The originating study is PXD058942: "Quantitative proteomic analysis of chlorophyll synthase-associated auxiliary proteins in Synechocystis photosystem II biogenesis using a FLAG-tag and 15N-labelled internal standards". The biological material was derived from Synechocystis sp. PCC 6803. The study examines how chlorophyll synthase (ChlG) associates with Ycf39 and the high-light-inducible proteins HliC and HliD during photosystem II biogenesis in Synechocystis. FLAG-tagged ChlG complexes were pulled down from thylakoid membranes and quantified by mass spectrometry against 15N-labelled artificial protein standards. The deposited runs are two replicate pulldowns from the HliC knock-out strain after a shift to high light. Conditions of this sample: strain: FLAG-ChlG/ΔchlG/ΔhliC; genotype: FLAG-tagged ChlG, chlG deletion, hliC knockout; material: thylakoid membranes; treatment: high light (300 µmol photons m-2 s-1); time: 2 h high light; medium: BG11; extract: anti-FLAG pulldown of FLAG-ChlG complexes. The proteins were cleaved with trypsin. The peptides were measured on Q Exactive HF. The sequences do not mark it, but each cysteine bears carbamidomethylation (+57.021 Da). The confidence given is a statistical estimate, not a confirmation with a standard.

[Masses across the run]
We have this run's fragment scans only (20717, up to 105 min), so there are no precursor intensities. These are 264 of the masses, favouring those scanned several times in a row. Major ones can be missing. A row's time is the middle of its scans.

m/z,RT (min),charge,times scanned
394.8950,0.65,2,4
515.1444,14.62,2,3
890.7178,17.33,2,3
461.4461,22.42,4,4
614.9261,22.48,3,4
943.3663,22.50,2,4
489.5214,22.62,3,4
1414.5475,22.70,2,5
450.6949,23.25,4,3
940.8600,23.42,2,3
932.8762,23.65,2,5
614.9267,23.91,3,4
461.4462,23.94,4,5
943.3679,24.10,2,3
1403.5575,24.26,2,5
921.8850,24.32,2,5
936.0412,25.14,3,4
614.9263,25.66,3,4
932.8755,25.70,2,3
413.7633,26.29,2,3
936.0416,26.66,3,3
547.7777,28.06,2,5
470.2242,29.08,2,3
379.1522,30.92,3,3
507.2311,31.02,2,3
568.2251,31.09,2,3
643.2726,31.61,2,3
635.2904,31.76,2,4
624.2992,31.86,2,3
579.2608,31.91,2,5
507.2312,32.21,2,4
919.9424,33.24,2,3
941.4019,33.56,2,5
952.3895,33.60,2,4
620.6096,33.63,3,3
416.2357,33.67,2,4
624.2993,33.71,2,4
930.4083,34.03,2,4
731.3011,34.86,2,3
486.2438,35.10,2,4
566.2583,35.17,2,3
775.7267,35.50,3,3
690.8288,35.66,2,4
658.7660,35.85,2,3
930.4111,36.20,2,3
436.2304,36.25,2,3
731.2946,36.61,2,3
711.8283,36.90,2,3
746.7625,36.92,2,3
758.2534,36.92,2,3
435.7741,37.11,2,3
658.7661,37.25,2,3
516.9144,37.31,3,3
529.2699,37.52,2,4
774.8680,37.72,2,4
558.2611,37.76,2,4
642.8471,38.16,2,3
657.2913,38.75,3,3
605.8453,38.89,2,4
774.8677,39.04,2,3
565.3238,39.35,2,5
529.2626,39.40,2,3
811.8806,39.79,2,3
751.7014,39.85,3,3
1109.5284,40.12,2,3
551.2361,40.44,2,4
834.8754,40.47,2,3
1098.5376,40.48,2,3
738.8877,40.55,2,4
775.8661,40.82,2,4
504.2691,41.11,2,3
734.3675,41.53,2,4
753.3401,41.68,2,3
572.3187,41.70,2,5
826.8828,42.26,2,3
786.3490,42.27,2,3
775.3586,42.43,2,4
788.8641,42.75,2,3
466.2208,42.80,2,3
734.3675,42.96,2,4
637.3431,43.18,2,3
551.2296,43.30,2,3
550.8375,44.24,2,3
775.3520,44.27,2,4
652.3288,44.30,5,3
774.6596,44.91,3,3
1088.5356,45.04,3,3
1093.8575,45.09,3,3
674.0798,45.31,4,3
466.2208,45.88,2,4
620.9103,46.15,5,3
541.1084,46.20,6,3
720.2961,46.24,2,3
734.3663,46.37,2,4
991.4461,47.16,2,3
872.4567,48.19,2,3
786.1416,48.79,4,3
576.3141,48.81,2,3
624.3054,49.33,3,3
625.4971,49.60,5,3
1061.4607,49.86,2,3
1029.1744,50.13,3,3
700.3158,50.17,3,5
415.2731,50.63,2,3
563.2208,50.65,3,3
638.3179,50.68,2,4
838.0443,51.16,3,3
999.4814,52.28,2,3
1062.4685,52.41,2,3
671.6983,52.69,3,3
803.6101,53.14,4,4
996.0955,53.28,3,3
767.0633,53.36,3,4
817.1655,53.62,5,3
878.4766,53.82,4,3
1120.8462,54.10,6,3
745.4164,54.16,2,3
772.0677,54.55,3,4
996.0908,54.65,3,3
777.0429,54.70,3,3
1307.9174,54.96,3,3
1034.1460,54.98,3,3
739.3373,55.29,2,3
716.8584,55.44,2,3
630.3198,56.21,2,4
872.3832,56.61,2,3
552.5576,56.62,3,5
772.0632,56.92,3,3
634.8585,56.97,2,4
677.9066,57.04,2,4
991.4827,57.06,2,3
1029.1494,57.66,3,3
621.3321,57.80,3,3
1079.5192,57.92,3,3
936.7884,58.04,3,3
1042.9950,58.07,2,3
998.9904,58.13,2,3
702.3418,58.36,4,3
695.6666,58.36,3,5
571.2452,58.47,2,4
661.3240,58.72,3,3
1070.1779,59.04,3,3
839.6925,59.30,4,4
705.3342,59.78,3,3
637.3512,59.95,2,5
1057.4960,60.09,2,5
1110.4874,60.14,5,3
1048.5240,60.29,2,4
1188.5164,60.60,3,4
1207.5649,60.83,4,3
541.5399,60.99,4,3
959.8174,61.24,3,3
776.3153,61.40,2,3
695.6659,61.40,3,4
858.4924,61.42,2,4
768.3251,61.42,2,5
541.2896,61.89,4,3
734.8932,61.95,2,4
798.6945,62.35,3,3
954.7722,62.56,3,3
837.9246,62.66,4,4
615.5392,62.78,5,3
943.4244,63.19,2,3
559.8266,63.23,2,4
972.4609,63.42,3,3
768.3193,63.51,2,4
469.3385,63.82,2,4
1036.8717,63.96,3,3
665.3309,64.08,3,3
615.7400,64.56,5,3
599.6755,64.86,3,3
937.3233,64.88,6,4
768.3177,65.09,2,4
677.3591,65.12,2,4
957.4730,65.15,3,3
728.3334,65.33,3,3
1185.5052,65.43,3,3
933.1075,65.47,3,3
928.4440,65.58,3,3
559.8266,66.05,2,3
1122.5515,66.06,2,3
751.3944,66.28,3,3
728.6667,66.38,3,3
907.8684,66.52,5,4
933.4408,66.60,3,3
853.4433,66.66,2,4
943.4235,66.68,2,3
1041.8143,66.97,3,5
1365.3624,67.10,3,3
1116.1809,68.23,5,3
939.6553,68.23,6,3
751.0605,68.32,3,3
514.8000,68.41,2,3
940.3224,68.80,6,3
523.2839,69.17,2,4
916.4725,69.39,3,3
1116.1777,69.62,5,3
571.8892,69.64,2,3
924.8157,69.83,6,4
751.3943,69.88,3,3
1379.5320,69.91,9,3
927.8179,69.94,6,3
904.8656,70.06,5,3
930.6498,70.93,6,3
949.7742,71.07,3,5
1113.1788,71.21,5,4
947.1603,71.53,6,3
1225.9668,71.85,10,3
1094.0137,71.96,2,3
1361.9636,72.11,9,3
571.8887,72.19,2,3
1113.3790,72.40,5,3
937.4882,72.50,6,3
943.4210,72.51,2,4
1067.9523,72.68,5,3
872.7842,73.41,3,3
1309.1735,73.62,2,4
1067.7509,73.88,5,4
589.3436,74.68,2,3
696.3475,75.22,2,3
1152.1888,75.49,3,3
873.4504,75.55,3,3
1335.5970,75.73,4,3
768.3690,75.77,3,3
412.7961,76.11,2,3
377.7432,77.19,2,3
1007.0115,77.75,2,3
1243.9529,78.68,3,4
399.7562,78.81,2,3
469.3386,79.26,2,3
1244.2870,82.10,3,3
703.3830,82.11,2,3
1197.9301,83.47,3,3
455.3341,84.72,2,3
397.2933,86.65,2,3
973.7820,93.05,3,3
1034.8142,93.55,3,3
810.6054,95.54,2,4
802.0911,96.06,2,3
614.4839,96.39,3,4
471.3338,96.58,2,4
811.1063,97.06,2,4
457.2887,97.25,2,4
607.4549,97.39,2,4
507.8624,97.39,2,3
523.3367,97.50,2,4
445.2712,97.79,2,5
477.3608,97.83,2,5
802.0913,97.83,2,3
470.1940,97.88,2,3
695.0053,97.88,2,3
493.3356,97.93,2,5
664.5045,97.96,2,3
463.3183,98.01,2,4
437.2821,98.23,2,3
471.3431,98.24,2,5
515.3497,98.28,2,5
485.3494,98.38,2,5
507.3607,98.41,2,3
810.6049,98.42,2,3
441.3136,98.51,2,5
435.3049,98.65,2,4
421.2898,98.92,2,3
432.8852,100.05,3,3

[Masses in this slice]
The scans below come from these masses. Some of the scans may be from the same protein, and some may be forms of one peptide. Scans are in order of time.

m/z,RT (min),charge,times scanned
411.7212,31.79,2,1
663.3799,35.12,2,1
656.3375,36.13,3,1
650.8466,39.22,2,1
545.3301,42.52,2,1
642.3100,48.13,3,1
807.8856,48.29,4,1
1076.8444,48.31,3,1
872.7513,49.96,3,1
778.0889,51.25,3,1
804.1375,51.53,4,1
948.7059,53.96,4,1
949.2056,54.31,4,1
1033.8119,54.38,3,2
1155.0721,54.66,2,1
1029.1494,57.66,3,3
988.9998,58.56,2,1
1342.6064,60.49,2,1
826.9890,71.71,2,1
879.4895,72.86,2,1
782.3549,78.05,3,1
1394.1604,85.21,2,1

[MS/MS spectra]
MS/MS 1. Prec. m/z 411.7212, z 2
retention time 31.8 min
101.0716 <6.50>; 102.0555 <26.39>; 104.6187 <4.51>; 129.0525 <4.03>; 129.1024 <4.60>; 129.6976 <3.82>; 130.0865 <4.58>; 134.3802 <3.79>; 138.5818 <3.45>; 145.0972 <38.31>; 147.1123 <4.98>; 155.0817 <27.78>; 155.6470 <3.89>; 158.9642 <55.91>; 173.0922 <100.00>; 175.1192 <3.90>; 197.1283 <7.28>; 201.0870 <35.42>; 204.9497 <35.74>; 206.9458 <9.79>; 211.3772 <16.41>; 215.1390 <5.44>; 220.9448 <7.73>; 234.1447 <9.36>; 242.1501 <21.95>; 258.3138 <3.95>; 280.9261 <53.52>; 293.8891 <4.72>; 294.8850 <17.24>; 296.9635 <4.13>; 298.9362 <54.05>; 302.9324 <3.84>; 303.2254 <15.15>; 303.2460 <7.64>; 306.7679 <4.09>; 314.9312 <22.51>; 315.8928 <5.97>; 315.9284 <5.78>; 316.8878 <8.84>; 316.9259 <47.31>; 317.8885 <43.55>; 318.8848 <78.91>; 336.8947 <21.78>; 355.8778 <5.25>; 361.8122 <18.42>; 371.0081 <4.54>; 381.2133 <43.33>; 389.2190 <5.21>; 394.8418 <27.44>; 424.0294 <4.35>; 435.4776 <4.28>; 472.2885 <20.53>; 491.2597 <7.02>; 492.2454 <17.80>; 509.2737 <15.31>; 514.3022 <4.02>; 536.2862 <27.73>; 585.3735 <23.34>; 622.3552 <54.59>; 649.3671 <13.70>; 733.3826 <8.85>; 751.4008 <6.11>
Peptide call: AEIQFSK (secure, 99%)
Annotation: 147.1123 y(1); 234.1447 y(2); 381.2133 y(3); 509.2737 y(4); 622.3552 y(5); 751.4008 y(6); 201.0870 b(2); 129.1024 y(1)-H2O; 130.0865 y(1)-NH3; 491.2597 y(4)-H2O; 492.2454 y(4)-NH3; 733.3826 y(6)-H2O; 173.0922 a(2); 389.2190 internal IQF; 101.0716 immonium Q; 102.0555 immonium E

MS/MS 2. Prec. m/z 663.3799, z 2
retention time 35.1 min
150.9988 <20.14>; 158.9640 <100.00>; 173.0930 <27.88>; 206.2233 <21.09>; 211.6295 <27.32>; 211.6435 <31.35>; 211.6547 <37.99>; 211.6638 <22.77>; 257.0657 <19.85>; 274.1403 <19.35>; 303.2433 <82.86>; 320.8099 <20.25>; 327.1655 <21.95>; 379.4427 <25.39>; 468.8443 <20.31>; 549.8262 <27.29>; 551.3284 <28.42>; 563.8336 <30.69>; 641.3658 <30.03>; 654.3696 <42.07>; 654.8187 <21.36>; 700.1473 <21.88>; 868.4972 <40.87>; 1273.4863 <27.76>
Peptide call: TATALTLPERPR (probable, 90%)
Annotation: 654.3696 y(5); 868.4972 y(7); 173.0930 b(2); 274.1403 b(3); 327.1655 b(4)-H2O

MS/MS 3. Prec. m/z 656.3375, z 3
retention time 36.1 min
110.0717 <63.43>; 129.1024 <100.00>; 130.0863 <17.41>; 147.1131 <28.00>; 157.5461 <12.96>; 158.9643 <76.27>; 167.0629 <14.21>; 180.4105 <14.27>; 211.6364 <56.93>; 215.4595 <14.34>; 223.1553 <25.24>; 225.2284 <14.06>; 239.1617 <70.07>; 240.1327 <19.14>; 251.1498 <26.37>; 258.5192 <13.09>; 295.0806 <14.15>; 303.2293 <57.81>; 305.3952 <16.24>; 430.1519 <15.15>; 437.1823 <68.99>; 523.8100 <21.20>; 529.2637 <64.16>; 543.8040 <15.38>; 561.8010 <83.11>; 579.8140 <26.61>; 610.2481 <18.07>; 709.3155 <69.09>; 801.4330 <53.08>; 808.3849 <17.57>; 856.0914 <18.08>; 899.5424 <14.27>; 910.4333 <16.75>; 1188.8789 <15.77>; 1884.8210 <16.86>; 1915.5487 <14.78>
Peptide call: HLDEDVVTEKPDTEVIK (probable, 90%)
Annotation: 147.1131 y(1); 801.4330 y(7); 251.1498 b(2); 610.2481 b(5); 709.3155 b(6); 808.3849 b(7); 129.1024 y(1)-H2O; 130.0863 y(1)-NH3; 223.1553 a(2); 110.0717 immonium H

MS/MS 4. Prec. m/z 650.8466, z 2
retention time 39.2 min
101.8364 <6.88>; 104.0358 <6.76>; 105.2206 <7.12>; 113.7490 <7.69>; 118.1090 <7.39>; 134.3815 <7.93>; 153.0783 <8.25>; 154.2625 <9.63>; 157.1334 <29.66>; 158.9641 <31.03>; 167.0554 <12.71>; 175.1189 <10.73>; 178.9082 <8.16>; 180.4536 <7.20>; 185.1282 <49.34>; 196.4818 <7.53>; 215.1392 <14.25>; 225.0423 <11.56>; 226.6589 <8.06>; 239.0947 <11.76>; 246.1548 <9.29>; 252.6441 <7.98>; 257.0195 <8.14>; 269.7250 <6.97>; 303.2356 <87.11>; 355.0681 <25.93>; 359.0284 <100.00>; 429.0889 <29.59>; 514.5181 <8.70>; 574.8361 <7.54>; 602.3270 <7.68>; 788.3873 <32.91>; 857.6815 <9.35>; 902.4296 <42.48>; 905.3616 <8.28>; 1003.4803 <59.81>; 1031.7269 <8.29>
Peptide call: LALTNGEENLAR (secure, 99%)
Annotation: 175.1189 y(1); 246.1548 y(2); 602.3270 y(5); 788.3873 y(7); 902.4296 y(8); 1003.4803 y(9); 185.1282 b(2); 157.1334 a(2)

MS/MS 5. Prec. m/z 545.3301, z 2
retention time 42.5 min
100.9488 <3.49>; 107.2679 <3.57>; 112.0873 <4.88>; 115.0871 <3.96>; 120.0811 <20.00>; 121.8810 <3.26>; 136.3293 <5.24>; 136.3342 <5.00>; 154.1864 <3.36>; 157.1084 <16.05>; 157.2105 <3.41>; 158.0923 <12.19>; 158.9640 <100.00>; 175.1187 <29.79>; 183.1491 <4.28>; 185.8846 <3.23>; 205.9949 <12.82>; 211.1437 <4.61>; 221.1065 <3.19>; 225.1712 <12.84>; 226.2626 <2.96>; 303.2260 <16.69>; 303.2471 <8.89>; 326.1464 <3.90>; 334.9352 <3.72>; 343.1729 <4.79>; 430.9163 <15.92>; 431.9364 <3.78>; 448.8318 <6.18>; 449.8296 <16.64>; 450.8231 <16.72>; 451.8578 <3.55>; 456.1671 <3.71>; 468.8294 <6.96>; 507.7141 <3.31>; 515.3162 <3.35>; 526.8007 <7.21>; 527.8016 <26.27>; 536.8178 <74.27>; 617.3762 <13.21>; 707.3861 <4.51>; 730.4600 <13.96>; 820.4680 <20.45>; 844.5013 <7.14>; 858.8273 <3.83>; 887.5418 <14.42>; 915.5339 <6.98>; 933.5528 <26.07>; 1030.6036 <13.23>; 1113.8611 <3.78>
Peptide call: RLLSFINAR (secure, 99%)
Annotation: 175.1187 y(1); 707.3861 y(6); 820.4680 y(7); 933.5528 y(8); 617.3762 b(5); 730.4600 b(6); 844.5013 b(7); 915.5339 b(8); 157.1084 y(1)-H2O; 158.0923 y(1)-NH3; 343.1729 y(3)-NH3; 887.5418 a(8); 536.8178 parent-NH3++; 112.0873 immonium R-NH3; 120.0811 immonium F

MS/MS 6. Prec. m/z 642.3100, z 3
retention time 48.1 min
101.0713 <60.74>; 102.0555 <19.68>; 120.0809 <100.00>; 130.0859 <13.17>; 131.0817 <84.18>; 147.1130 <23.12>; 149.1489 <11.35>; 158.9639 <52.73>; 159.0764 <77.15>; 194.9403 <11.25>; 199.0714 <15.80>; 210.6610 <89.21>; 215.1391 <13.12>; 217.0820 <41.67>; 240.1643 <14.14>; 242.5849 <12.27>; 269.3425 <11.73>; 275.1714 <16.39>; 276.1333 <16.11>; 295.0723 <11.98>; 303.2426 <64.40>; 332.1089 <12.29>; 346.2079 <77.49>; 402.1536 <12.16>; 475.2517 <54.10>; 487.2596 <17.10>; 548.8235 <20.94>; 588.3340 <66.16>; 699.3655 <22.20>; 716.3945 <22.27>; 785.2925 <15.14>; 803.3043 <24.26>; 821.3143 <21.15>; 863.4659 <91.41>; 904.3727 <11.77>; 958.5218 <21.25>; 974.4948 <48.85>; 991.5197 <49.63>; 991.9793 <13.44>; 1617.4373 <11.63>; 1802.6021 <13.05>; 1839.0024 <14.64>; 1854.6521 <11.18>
Peptide call: SASEDTETLQFQLEAQK (secure, 99%)
Annotation: 147.1130 y(1); 275.1714 y(2); 346.2079 y(3); 475.2517 y(4); 588.3340 y(5); 716.3945 y(6); 863.4659 y(7); 991.5197 y(8); 159.0764 b(2); 821.3143 b(8); 130.0859 y(1)-NH3; 699.3655 y(6)-NH3; 974.4948 y(8)-NH3; 487.2596 y(8)-H2O++; 803.3043 b(8)-H2O; 131.0817 a(2); 199.0714 internal SE-H2O; 215.1391 internal TL; 217.0820 internal SE; 276.1333 internal QF; 332.1089 internal SED; 101.0713 immonium Q; 102.0555 immonium E; 120.0809 immonium F

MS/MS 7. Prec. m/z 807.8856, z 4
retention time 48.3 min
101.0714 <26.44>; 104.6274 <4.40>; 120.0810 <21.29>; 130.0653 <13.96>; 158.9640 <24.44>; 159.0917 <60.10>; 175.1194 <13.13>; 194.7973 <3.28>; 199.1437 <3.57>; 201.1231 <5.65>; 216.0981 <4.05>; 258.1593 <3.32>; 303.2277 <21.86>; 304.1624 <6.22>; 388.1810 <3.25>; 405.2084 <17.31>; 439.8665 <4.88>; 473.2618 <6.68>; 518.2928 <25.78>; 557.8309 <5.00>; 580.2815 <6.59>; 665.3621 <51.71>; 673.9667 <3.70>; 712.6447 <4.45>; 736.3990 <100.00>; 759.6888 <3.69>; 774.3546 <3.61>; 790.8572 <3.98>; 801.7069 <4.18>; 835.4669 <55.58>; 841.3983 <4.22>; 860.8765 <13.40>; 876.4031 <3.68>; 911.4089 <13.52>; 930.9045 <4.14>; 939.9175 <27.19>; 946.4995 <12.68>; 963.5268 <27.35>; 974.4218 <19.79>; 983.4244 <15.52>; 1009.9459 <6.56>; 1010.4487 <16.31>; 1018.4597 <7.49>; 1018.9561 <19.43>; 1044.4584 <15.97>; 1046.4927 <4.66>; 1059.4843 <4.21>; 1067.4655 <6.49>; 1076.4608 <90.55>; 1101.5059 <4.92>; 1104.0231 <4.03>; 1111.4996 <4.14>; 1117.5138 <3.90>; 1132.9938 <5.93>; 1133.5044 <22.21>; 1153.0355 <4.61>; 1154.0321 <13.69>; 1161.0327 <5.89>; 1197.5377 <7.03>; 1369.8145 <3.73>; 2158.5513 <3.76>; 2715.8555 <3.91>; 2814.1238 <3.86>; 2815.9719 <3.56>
Peptide call: KQELM[Oxidation]TEYQAHETDTGSADLQVAFLTER with an M+1 precursor (secure, 99%)
Annotation: 175.1194 y(1); 304.1624 y(2); 405.2084 y(3); 518.2928 y(4); 665.3621 y(5); 736.3990 y(6); 835.4669 y(7); 963.5268 y(8); 876.4031 b(7); 860.8765 b(14)++; 911.4089 b(15)++; 939.9175 b(16)++; 983.4244 b(17)++; 1018.9561 b(18)++; 1076.4608 b(19)++; 1132.9938 b(20)++; 1018.4597 b(27)+++; 388.1810 y(3)-NH3; 946.4995 y(8)-NH3; 473.2618 y(8)-H2O++; 120.0810 b(2)-H2O++; 930.9045 b(16)-H2O++; 974.4218 b(17)-H2O++; 1009.9459 b(18)-H2O++; 1010.4487 b(18)-NH3++; 1067.4655 b(19)-H2O++; 216.0981 internal GSA; 101.0714 immonium Q; 1133.5044 b(20)++ 13C

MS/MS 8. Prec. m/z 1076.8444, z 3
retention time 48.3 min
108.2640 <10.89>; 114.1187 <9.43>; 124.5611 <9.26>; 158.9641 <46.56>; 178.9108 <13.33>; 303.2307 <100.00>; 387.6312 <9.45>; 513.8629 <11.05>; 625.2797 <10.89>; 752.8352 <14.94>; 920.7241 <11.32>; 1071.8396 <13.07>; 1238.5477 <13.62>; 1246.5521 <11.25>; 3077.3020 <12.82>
Peptide call: KQELM[Oxidation]TEYQAHETDTGSADLQVAFLTER with an M+1 precursor (uncertain, 50%)
Annotation: 1238.5477 b(10); 752.8352 b(12)++; 1246.5521 b(22)++

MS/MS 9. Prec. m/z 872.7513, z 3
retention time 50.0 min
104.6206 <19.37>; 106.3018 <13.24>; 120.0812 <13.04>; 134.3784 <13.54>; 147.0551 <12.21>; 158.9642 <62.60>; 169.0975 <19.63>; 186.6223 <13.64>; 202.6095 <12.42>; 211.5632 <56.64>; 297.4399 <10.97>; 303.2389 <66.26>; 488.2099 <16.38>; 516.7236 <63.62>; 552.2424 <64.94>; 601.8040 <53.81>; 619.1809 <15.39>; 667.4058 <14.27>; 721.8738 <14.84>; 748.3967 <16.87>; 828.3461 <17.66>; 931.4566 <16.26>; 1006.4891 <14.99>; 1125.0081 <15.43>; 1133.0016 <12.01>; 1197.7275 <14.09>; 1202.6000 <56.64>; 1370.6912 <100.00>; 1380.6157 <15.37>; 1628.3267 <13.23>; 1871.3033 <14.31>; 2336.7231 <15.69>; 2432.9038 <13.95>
Peptide call: QQDNIDNFGAAAPAPVEENATLSSR with an M+1 precursor (uncertain, 60%)
Annotation: 748.3967 y(7); 1006.4891 y(9); 1202.6000 y(11); 601.8040 y(11)++; 1370.6912 y(13); 828.3461 b(7); 120.0812 immonium F

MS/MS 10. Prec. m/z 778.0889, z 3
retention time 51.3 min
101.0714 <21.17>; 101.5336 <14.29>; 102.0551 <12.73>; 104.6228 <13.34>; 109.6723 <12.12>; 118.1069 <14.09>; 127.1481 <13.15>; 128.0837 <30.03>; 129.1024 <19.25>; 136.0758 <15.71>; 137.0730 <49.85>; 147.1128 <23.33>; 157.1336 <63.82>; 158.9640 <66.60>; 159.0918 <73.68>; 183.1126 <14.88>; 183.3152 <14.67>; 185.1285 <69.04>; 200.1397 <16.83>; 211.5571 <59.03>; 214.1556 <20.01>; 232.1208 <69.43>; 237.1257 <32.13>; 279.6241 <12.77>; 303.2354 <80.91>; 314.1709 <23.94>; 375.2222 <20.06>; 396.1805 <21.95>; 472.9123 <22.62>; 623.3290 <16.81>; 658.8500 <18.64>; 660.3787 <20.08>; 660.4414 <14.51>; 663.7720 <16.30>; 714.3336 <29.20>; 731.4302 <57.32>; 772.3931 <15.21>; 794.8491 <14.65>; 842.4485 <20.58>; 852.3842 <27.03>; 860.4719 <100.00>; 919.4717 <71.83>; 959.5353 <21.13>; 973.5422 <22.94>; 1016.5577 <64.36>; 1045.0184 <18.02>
Peptide call: ALEAPLHQLASNAGVEGSVIVEK (probable, 90%)
Annotation: 147.1128 y(1); 375.2222 y(3); 731.4302 y(7); 959.5353 y(9); 1016.5577 y(10); 185.1285 b(2); 314.1709 b(3); 860.4719 b(8); 973.5422 b(9); 623.3290 b(12)++; 658.8500 b(13)++; 129.1024 y(1)-H2O; 842.4485 b(8)-H2O; 157.1336 a(2); 660.3787 internal PLHQLA; 101.0714 immonium Q; 102.0551 immonium E

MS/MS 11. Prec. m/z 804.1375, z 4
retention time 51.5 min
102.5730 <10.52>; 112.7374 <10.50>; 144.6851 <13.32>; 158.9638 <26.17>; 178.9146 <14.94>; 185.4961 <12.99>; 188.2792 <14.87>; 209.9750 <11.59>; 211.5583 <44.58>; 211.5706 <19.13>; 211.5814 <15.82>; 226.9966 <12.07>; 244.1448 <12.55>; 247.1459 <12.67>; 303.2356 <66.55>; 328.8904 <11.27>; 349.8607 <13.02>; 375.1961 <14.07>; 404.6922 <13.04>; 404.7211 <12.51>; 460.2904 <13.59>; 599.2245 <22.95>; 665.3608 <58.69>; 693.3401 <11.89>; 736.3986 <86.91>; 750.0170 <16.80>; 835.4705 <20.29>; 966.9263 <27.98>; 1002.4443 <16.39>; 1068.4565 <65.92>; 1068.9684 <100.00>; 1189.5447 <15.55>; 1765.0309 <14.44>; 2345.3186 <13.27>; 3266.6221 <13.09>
Peptide call: KQELMTEYQAHETDTGSADLQVAFLTER with an M+2 precursor (uncertain, 60%)
Annotation: 665.3608 y(5); 736.3986 y(6); 835.4705 y(7); 1068.4565 b(19)++; 966.9263 b(17)-NH3++; 1002.4443 b(18)-NH3++

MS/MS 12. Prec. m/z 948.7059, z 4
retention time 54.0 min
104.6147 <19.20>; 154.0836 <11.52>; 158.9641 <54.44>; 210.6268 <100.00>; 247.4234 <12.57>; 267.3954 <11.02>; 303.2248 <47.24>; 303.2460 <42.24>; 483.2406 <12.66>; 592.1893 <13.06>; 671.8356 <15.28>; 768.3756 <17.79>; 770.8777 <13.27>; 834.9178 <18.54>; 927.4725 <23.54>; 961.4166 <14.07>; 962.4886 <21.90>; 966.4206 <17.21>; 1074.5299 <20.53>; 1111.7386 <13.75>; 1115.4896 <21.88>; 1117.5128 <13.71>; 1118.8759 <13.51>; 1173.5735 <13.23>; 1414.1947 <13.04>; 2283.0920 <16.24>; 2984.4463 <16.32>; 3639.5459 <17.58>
Peptide call: ESGPAEEQRPLDQSDEVAALQAQLLAM[Oxidation]EQEHQAR with an M+1 precursor (uncertain, 60%)
Annotation: 768.3756 y(6); 1115.4896 y(9); 770.8777 y(13)++; 962.4886 y(17)++; 966.4206 b(9)-H2O; 961.4166 b(18)-NH3++; 1117.5128 b(21)-NH3++

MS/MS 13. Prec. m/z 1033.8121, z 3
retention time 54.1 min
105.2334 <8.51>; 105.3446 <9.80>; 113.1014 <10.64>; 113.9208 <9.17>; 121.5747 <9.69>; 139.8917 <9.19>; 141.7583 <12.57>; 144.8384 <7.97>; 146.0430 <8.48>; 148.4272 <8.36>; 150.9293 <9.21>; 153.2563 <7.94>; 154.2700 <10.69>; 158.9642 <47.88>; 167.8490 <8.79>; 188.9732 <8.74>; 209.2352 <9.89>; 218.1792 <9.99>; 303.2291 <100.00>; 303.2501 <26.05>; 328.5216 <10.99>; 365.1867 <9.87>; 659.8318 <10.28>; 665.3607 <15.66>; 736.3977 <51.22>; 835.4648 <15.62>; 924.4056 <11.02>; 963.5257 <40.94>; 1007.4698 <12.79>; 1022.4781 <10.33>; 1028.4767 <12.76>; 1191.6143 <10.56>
Peptide call: QELM[Oxidation]TEYQAHETDTGSADLQVAFLTER (uncertain, 60%)
Annotation: 665.3607 y(5); 736.3977 y(6); 835.4648 y(7); 963.5257 y(8); 1022.4781 y(19)-NH3++

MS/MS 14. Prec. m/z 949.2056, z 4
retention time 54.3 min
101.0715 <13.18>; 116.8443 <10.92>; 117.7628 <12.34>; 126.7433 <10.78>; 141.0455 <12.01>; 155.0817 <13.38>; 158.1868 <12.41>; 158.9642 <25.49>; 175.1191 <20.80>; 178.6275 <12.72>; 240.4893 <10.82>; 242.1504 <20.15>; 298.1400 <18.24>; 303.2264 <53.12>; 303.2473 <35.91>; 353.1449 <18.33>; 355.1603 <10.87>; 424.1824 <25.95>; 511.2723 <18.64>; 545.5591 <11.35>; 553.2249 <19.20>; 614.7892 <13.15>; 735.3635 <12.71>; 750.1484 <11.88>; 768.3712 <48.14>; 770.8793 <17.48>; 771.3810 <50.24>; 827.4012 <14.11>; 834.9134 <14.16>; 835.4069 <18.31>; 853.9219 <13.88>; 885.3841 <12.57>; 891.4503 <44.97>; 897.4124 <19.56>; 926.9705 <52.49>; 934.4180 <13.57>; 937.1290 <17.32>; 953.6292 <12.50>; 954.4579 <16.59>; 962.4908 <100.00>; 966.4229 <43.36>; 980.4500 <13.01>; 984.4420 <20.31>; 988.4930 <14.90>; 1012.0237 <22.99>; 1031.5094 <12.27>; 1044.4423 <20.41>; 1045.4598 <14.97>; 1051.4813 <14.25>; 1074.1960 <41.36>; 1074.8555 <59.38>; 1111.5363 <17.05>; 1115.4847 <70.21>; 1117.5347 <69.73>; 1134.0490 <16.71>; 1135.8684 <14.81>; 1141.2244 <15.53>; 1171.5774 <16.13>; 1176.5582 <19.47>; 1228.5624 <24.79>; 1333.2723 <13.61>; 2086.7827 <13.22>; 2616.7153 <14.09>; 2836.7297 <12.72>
Peptide call: ESGPAEEQRPLDQSDEVAALQAQLLAM[Oxidation]EQEHQAR with an M+3 precursor (secure, 99%)
Annotation: 175.1191 y(1); 511.2723 y(4); 768.3712 y(6); 897.4124 y(7); 1044.4423 y(8); 1115.4847 y(9); 1228.5624 y(10); 614.7892 y(10)++; 735.3635 y(12)++; 770.8793 y(13)++; 834.9134 y(14)++; 891.4503 y(15)++; 926.9705 y(16)++; 962.4908 y(17)++; 1012.0237 y(18)++; 1134.0490 y(20)++; 988.4930 y(26)+++; 1074.1960 y(28)+++; 984.4420 b(9); 934.4180 b(17)++; 980.4500 y(8)-CH4SO; 353.1449 b(4)-H2O; 424.1824 b(5)-H2O; 553.2249 b(6)-H2O; 966.4229 b(9)-H2O; 1176.5582 b(11)-H2O; 1117.5347 b(21)-NH3++; 155.0817 internal GP; 242.1504 internal LQ; 298.1400 internal PAE; 355.1603 internal GPAE; 101.0715 immonium Q; 771.3810 y(13)++ 13C

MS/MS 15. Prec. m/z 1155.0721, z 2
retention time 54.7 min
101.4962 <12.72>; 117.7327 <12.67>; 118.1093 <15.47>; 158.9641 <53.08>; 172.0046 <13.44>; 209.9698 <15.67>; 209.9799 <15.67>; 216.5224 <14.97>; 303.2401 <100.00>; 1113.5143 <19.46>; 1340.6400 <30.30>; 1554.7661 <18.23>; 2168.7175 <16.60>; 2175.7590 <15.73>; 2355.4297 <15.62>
Peptide call: ANAELQQTLGGLGTSSATSAFER (uncertain, 60%)
Annotation: 1113.5143 y(11); 1340.6400 y(14); 1554.7661 y(16)

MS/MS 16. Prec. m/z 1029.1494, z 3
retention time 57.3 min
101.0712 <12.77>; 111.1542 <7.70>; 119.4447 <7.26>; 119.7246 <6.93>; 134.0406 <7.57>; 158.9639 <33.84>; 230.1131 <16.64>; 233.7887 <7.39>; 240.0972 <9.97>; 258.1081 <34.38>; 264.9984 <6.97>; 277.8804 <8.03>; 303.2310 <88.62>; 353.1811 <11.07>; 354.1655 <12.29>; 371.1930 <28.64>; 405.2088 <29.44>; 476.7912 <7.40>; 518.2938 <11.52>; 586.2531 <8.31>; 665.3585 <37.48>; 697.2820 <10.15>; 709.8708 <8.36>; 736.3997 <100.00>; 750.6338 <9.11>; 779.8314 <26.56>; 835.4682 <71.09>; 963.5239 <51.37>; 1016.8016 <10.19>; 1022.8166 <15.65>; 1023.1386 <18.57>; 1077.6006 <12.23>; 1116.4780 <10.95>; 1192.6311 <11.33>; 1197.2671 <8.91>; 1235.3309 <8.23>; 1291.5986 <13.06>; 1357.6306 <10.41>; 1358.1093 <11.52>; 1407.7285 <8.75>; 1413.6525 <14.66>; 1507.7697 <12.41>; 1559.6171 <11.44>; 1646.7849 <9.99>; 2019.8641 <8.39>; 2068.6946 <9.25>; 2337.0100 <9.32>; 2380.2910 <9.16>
Peptide call: QELMTEYQAHETDTGSADLQVAFLTER with an M+2 precursor (probable, 90%)
Annotation: 405.2088 y(3); 518.2938 y(4); 665.3585 y(5); 736.3997 y(6); 835.4682 y(7); 963.5239 y(8); 1507.7697 y(14); 1291.5986 y(23)++; 1413.6525 y(25)++; 258.1081 b(2); 371.1930 b(3); 240.0972 b(2)-H2O; 353.1811 b(3)-H2O; 354.1655 b(3)-NH3; 586.2531 b(5)-NH3; 1559.6171 b(13)-NH3; 779.8314 b(13)-H2O++; 1116.4780 b(20)-NH3++; 101.0712 a(1); 230.1131 a(2); 1022.8166 parent-NH3+++

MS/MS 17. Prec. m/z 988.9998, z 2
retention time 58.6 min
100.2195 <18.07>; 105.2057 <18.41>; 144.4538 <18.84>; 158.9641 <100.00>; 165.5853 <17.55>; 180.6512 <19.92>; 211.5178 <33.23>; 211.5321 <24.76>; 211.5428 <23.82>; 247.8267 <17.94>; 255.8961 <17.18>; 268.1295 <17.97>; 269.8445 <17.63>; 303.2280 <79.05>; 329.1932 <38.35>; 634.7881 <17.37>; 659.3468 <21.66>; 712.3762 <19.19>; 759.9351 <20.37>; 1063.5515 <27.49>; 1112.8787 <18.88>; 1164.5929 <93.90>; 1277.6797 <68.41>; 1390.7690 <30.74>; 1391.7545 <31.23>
Peptide call: EGVDGEIITQYIQTTPGR (probable, 90%)
Annotation: 329.1932 y(3); 659.3468 y(6); 1063.5515 y(9); 1164.5929 y(10); 1277.6797 y(11); 1390.7690 y(12); 268.1295 b(3)-H2O

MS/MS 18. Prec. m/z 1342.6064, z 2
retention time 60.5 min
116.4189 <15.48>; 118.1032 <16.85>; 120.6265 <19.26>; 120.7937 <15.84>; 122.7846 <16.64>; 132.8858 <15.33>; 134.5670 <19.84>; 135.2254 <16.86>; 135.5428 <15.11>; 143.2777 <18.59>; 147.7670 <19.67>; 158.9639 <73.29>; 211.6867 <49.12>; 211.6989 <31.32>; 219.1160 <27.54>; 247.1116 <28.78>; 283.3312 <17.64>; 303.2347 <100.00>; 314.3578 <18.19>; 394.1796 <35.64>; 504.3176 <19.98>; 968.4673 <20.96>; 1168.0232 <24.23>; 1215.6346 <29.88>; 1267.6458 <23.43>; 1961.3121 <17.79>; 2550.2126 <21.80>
Peptide call: unidentified

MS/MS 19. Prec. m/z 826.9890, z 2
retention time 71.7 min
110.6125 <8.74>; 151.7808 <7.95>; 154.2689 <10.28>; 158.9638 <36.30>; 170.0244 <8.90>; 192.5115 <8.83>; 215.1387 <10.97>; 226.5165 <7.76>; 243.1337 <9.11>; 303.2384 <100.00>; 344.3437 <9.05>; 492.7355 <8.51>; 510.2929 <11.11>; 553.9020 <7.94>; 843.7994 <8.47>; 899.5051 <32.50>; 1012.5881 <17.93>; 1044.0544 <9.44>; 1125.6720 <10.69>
Peptide call: ELITALIANGAAGLVAR (probable, 90%)
Annotation: 899.5051 y(10); 1012.5881 y(11); 1125.6720 y(12); 243.1337 b(2); 510.2929 b(5)-H2O; 215.1387 a(2)

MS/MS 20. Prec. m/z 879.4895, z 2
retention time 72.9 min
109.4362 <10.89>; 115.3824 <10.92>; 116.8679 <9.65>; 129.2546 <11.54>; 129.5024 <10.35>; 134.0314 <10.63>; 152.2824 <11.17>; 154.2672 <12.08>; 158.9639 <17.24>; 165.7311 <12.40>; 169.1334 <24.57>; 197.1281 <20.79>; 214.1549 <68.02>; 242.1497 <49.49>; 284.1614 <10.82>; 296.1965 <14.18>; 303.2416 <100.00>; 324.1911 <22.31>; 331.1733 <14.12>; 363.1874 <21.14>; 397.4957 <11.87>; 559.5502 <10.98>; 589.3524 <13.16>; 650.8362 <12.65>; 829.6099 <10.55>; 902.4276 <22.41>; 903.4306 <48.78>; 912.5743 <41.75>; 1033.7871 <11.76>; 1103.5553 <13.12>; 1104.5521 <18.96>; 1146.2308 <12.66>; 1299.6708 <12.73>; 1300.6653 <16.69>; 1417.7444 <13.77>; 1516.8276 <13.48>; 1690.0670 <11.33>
Peptide call: QLVEFDNPLILITDK (probable, 90%)
Annotation: 363.1874 y(3); 589.3524 y(5); 912.5743 y(8); 1417.7444 y(12); 1516.8276 y(13); 242.1497 b(2); 324.1911 b(3)-NH3; 214.1549 a(2)

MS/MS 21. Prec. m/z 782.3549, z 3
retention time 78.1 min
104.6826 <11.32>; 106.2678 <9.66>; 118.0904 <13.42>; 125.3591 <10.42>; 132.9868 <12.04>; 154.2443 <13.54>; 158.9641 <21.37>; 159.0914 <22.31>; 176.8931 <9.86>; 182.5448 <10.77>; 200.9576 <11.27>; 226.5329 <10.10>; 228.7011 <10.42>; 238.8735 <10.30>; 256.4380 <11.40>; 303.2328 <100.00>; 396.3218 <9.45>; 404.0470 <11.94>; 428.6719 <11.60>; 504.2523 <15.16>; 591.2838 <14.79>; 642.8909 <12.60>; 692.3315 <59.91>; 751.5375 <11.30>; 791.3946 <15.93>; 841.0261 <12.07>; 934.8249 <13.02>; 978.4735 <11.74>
Peptide call: ESASLWEQFCQWVTSTNNR with an M+2 precursor (uncertain, 60%)
Annotation: 504.2523 y(4); 591.2838 y(5); 692.3315 y(6); 791.3946 y(7); 159.0914 immonium W

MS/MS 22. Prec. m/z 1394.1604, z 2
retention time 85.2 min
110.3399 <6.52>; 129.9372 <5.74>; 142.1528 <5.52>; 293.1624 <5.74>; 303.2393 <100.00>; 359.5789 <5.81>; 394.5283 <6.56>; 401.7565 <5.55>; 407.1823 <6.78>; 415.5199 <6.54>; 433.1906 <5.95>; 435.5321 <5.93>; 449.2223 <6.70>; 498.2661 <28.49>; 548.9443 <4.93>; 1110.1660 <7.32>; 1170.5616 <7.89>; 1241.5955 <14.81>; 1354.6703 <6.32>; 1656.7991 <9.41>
Peptide call: ETETEEIGEITEAIASDLEEVPEPR with an M+1 precursor (uncertain, 60%)
Annotation: 498.2661 y(4); 1170.5616 y(10); 1241.5955 y(11); 1354.6703 y(12)

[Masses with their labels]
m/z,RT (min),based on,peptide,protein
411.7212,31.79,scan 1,AEIQFSK,psb28
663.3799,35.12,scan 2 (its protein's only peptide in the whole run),TATALTLPERPR,ndhG (rests on one peptide)
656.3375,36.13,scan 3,HLDEDVVTEKPDTEVIK,rpoC1
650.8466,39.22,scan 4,LALTNGEENLAR,vipp1
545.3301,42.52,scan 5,RLLSFINAR,rpsO
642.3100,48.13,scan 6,SASEDTETLQFQLEAQK,Sll1665 protein (P72805)
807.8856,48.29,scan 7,KQELM[Oxidation]TEYQAHETDTGSADLQVAFLTER with an M+1 precursor,rpsO
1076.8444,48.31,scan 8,KQELM[Oxidation]TEYQAHETDTGSADLQVAFLTER with an M+1 precursor (only a guess),"rpsO, if the peptide is right"
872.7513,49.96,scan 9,QQDNIDNFGAAAPAPVEENATLSSR with an M+1 precursor (uncertain),"Slr1908 protein (P73103), if the peptide is right"
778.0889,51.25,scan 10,ALEAPLHQLASNAGVEGSVIVEK,groEL2
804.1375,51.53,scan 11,KQELMTEYQAHETDTGSADLQVAFLTER with an M+2 precursor (uncertain),"rpsO, if the peptide is right"
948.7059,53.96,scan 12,ESGPAEEQRPLDQSDEVAALQAQLLAM[Oxidation]EQEHQAR with an M+1 precursor (uncertain),"Sll1665 protein (P72805), if the peptide is right"
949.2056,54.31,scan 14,ESGPAEEQRPLDQSDEVAALQAQLLAM[Oxidation]EQEHQAR with an M+3 precursor,Sll1665 protein (P72805)
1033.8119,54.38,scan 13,QELM[Oxidation]TEYQAHETDTGSADLQVAFLTER (uncertain),"rpsO, if the peptide is right"
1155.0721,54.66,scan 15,ANAELQQTLGGLGTSSATSAFER (uncertain),"vipp1, if the peptide is right"
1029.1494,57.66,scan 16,QELMTEYQAHETDTGSADLQVAFLTER with an M+2 precursor,rpsO
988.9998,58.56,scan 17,EGVDGEIITQYIQTTPGR,rpoC1
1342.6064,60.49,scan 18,unknown,-
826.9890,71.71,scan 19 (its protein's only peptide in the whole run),ELITALIANGAAGLVAR,Slr1275 protein (P74187) (rests on one peptide)
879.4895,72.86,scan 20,QLVEFDNPLILITDK,groEL2
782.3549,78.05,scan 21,ESASLWEQFCQWVTSTNNR with an M+2 precursor (uncertain),"psbA2, if the peptide is right"
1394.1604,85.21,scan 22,ETETEEIGEITEAIASDLEEVPEPR with an M+1 precursor (uncertain),"Slr0962 protein (P72852), if the peptide is right"

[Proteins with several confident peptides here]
- Scans 3 and 17: 2 peptides of DNA-directed RNA polymerase subunit gamma (rpoC1, P74177). These scans cover residues 560-576 and 596-613 of its 626 residues.
- Scans 5, 7 and 16: 3 peptides of Small ribosomal subunit protein uS15 (rpsO, P72866). These scans cover residues 8-35 and 65-73 of its 89 residues. Scans 8, 11 and 13 may belong here too.
- Scans 6 and 14: 2 peptides of Sll1665 protein (sll1665, P72805). These scans cover residues 45-61 and 112-145 of its 589 residues. Scan 12 may belong here too.
- Scans 10 and 20: 2 peptides of Chaperonin GroEL 2 (groEL2, P22034). These scans cover residues 209-223 and 448-470 of its 552 residues.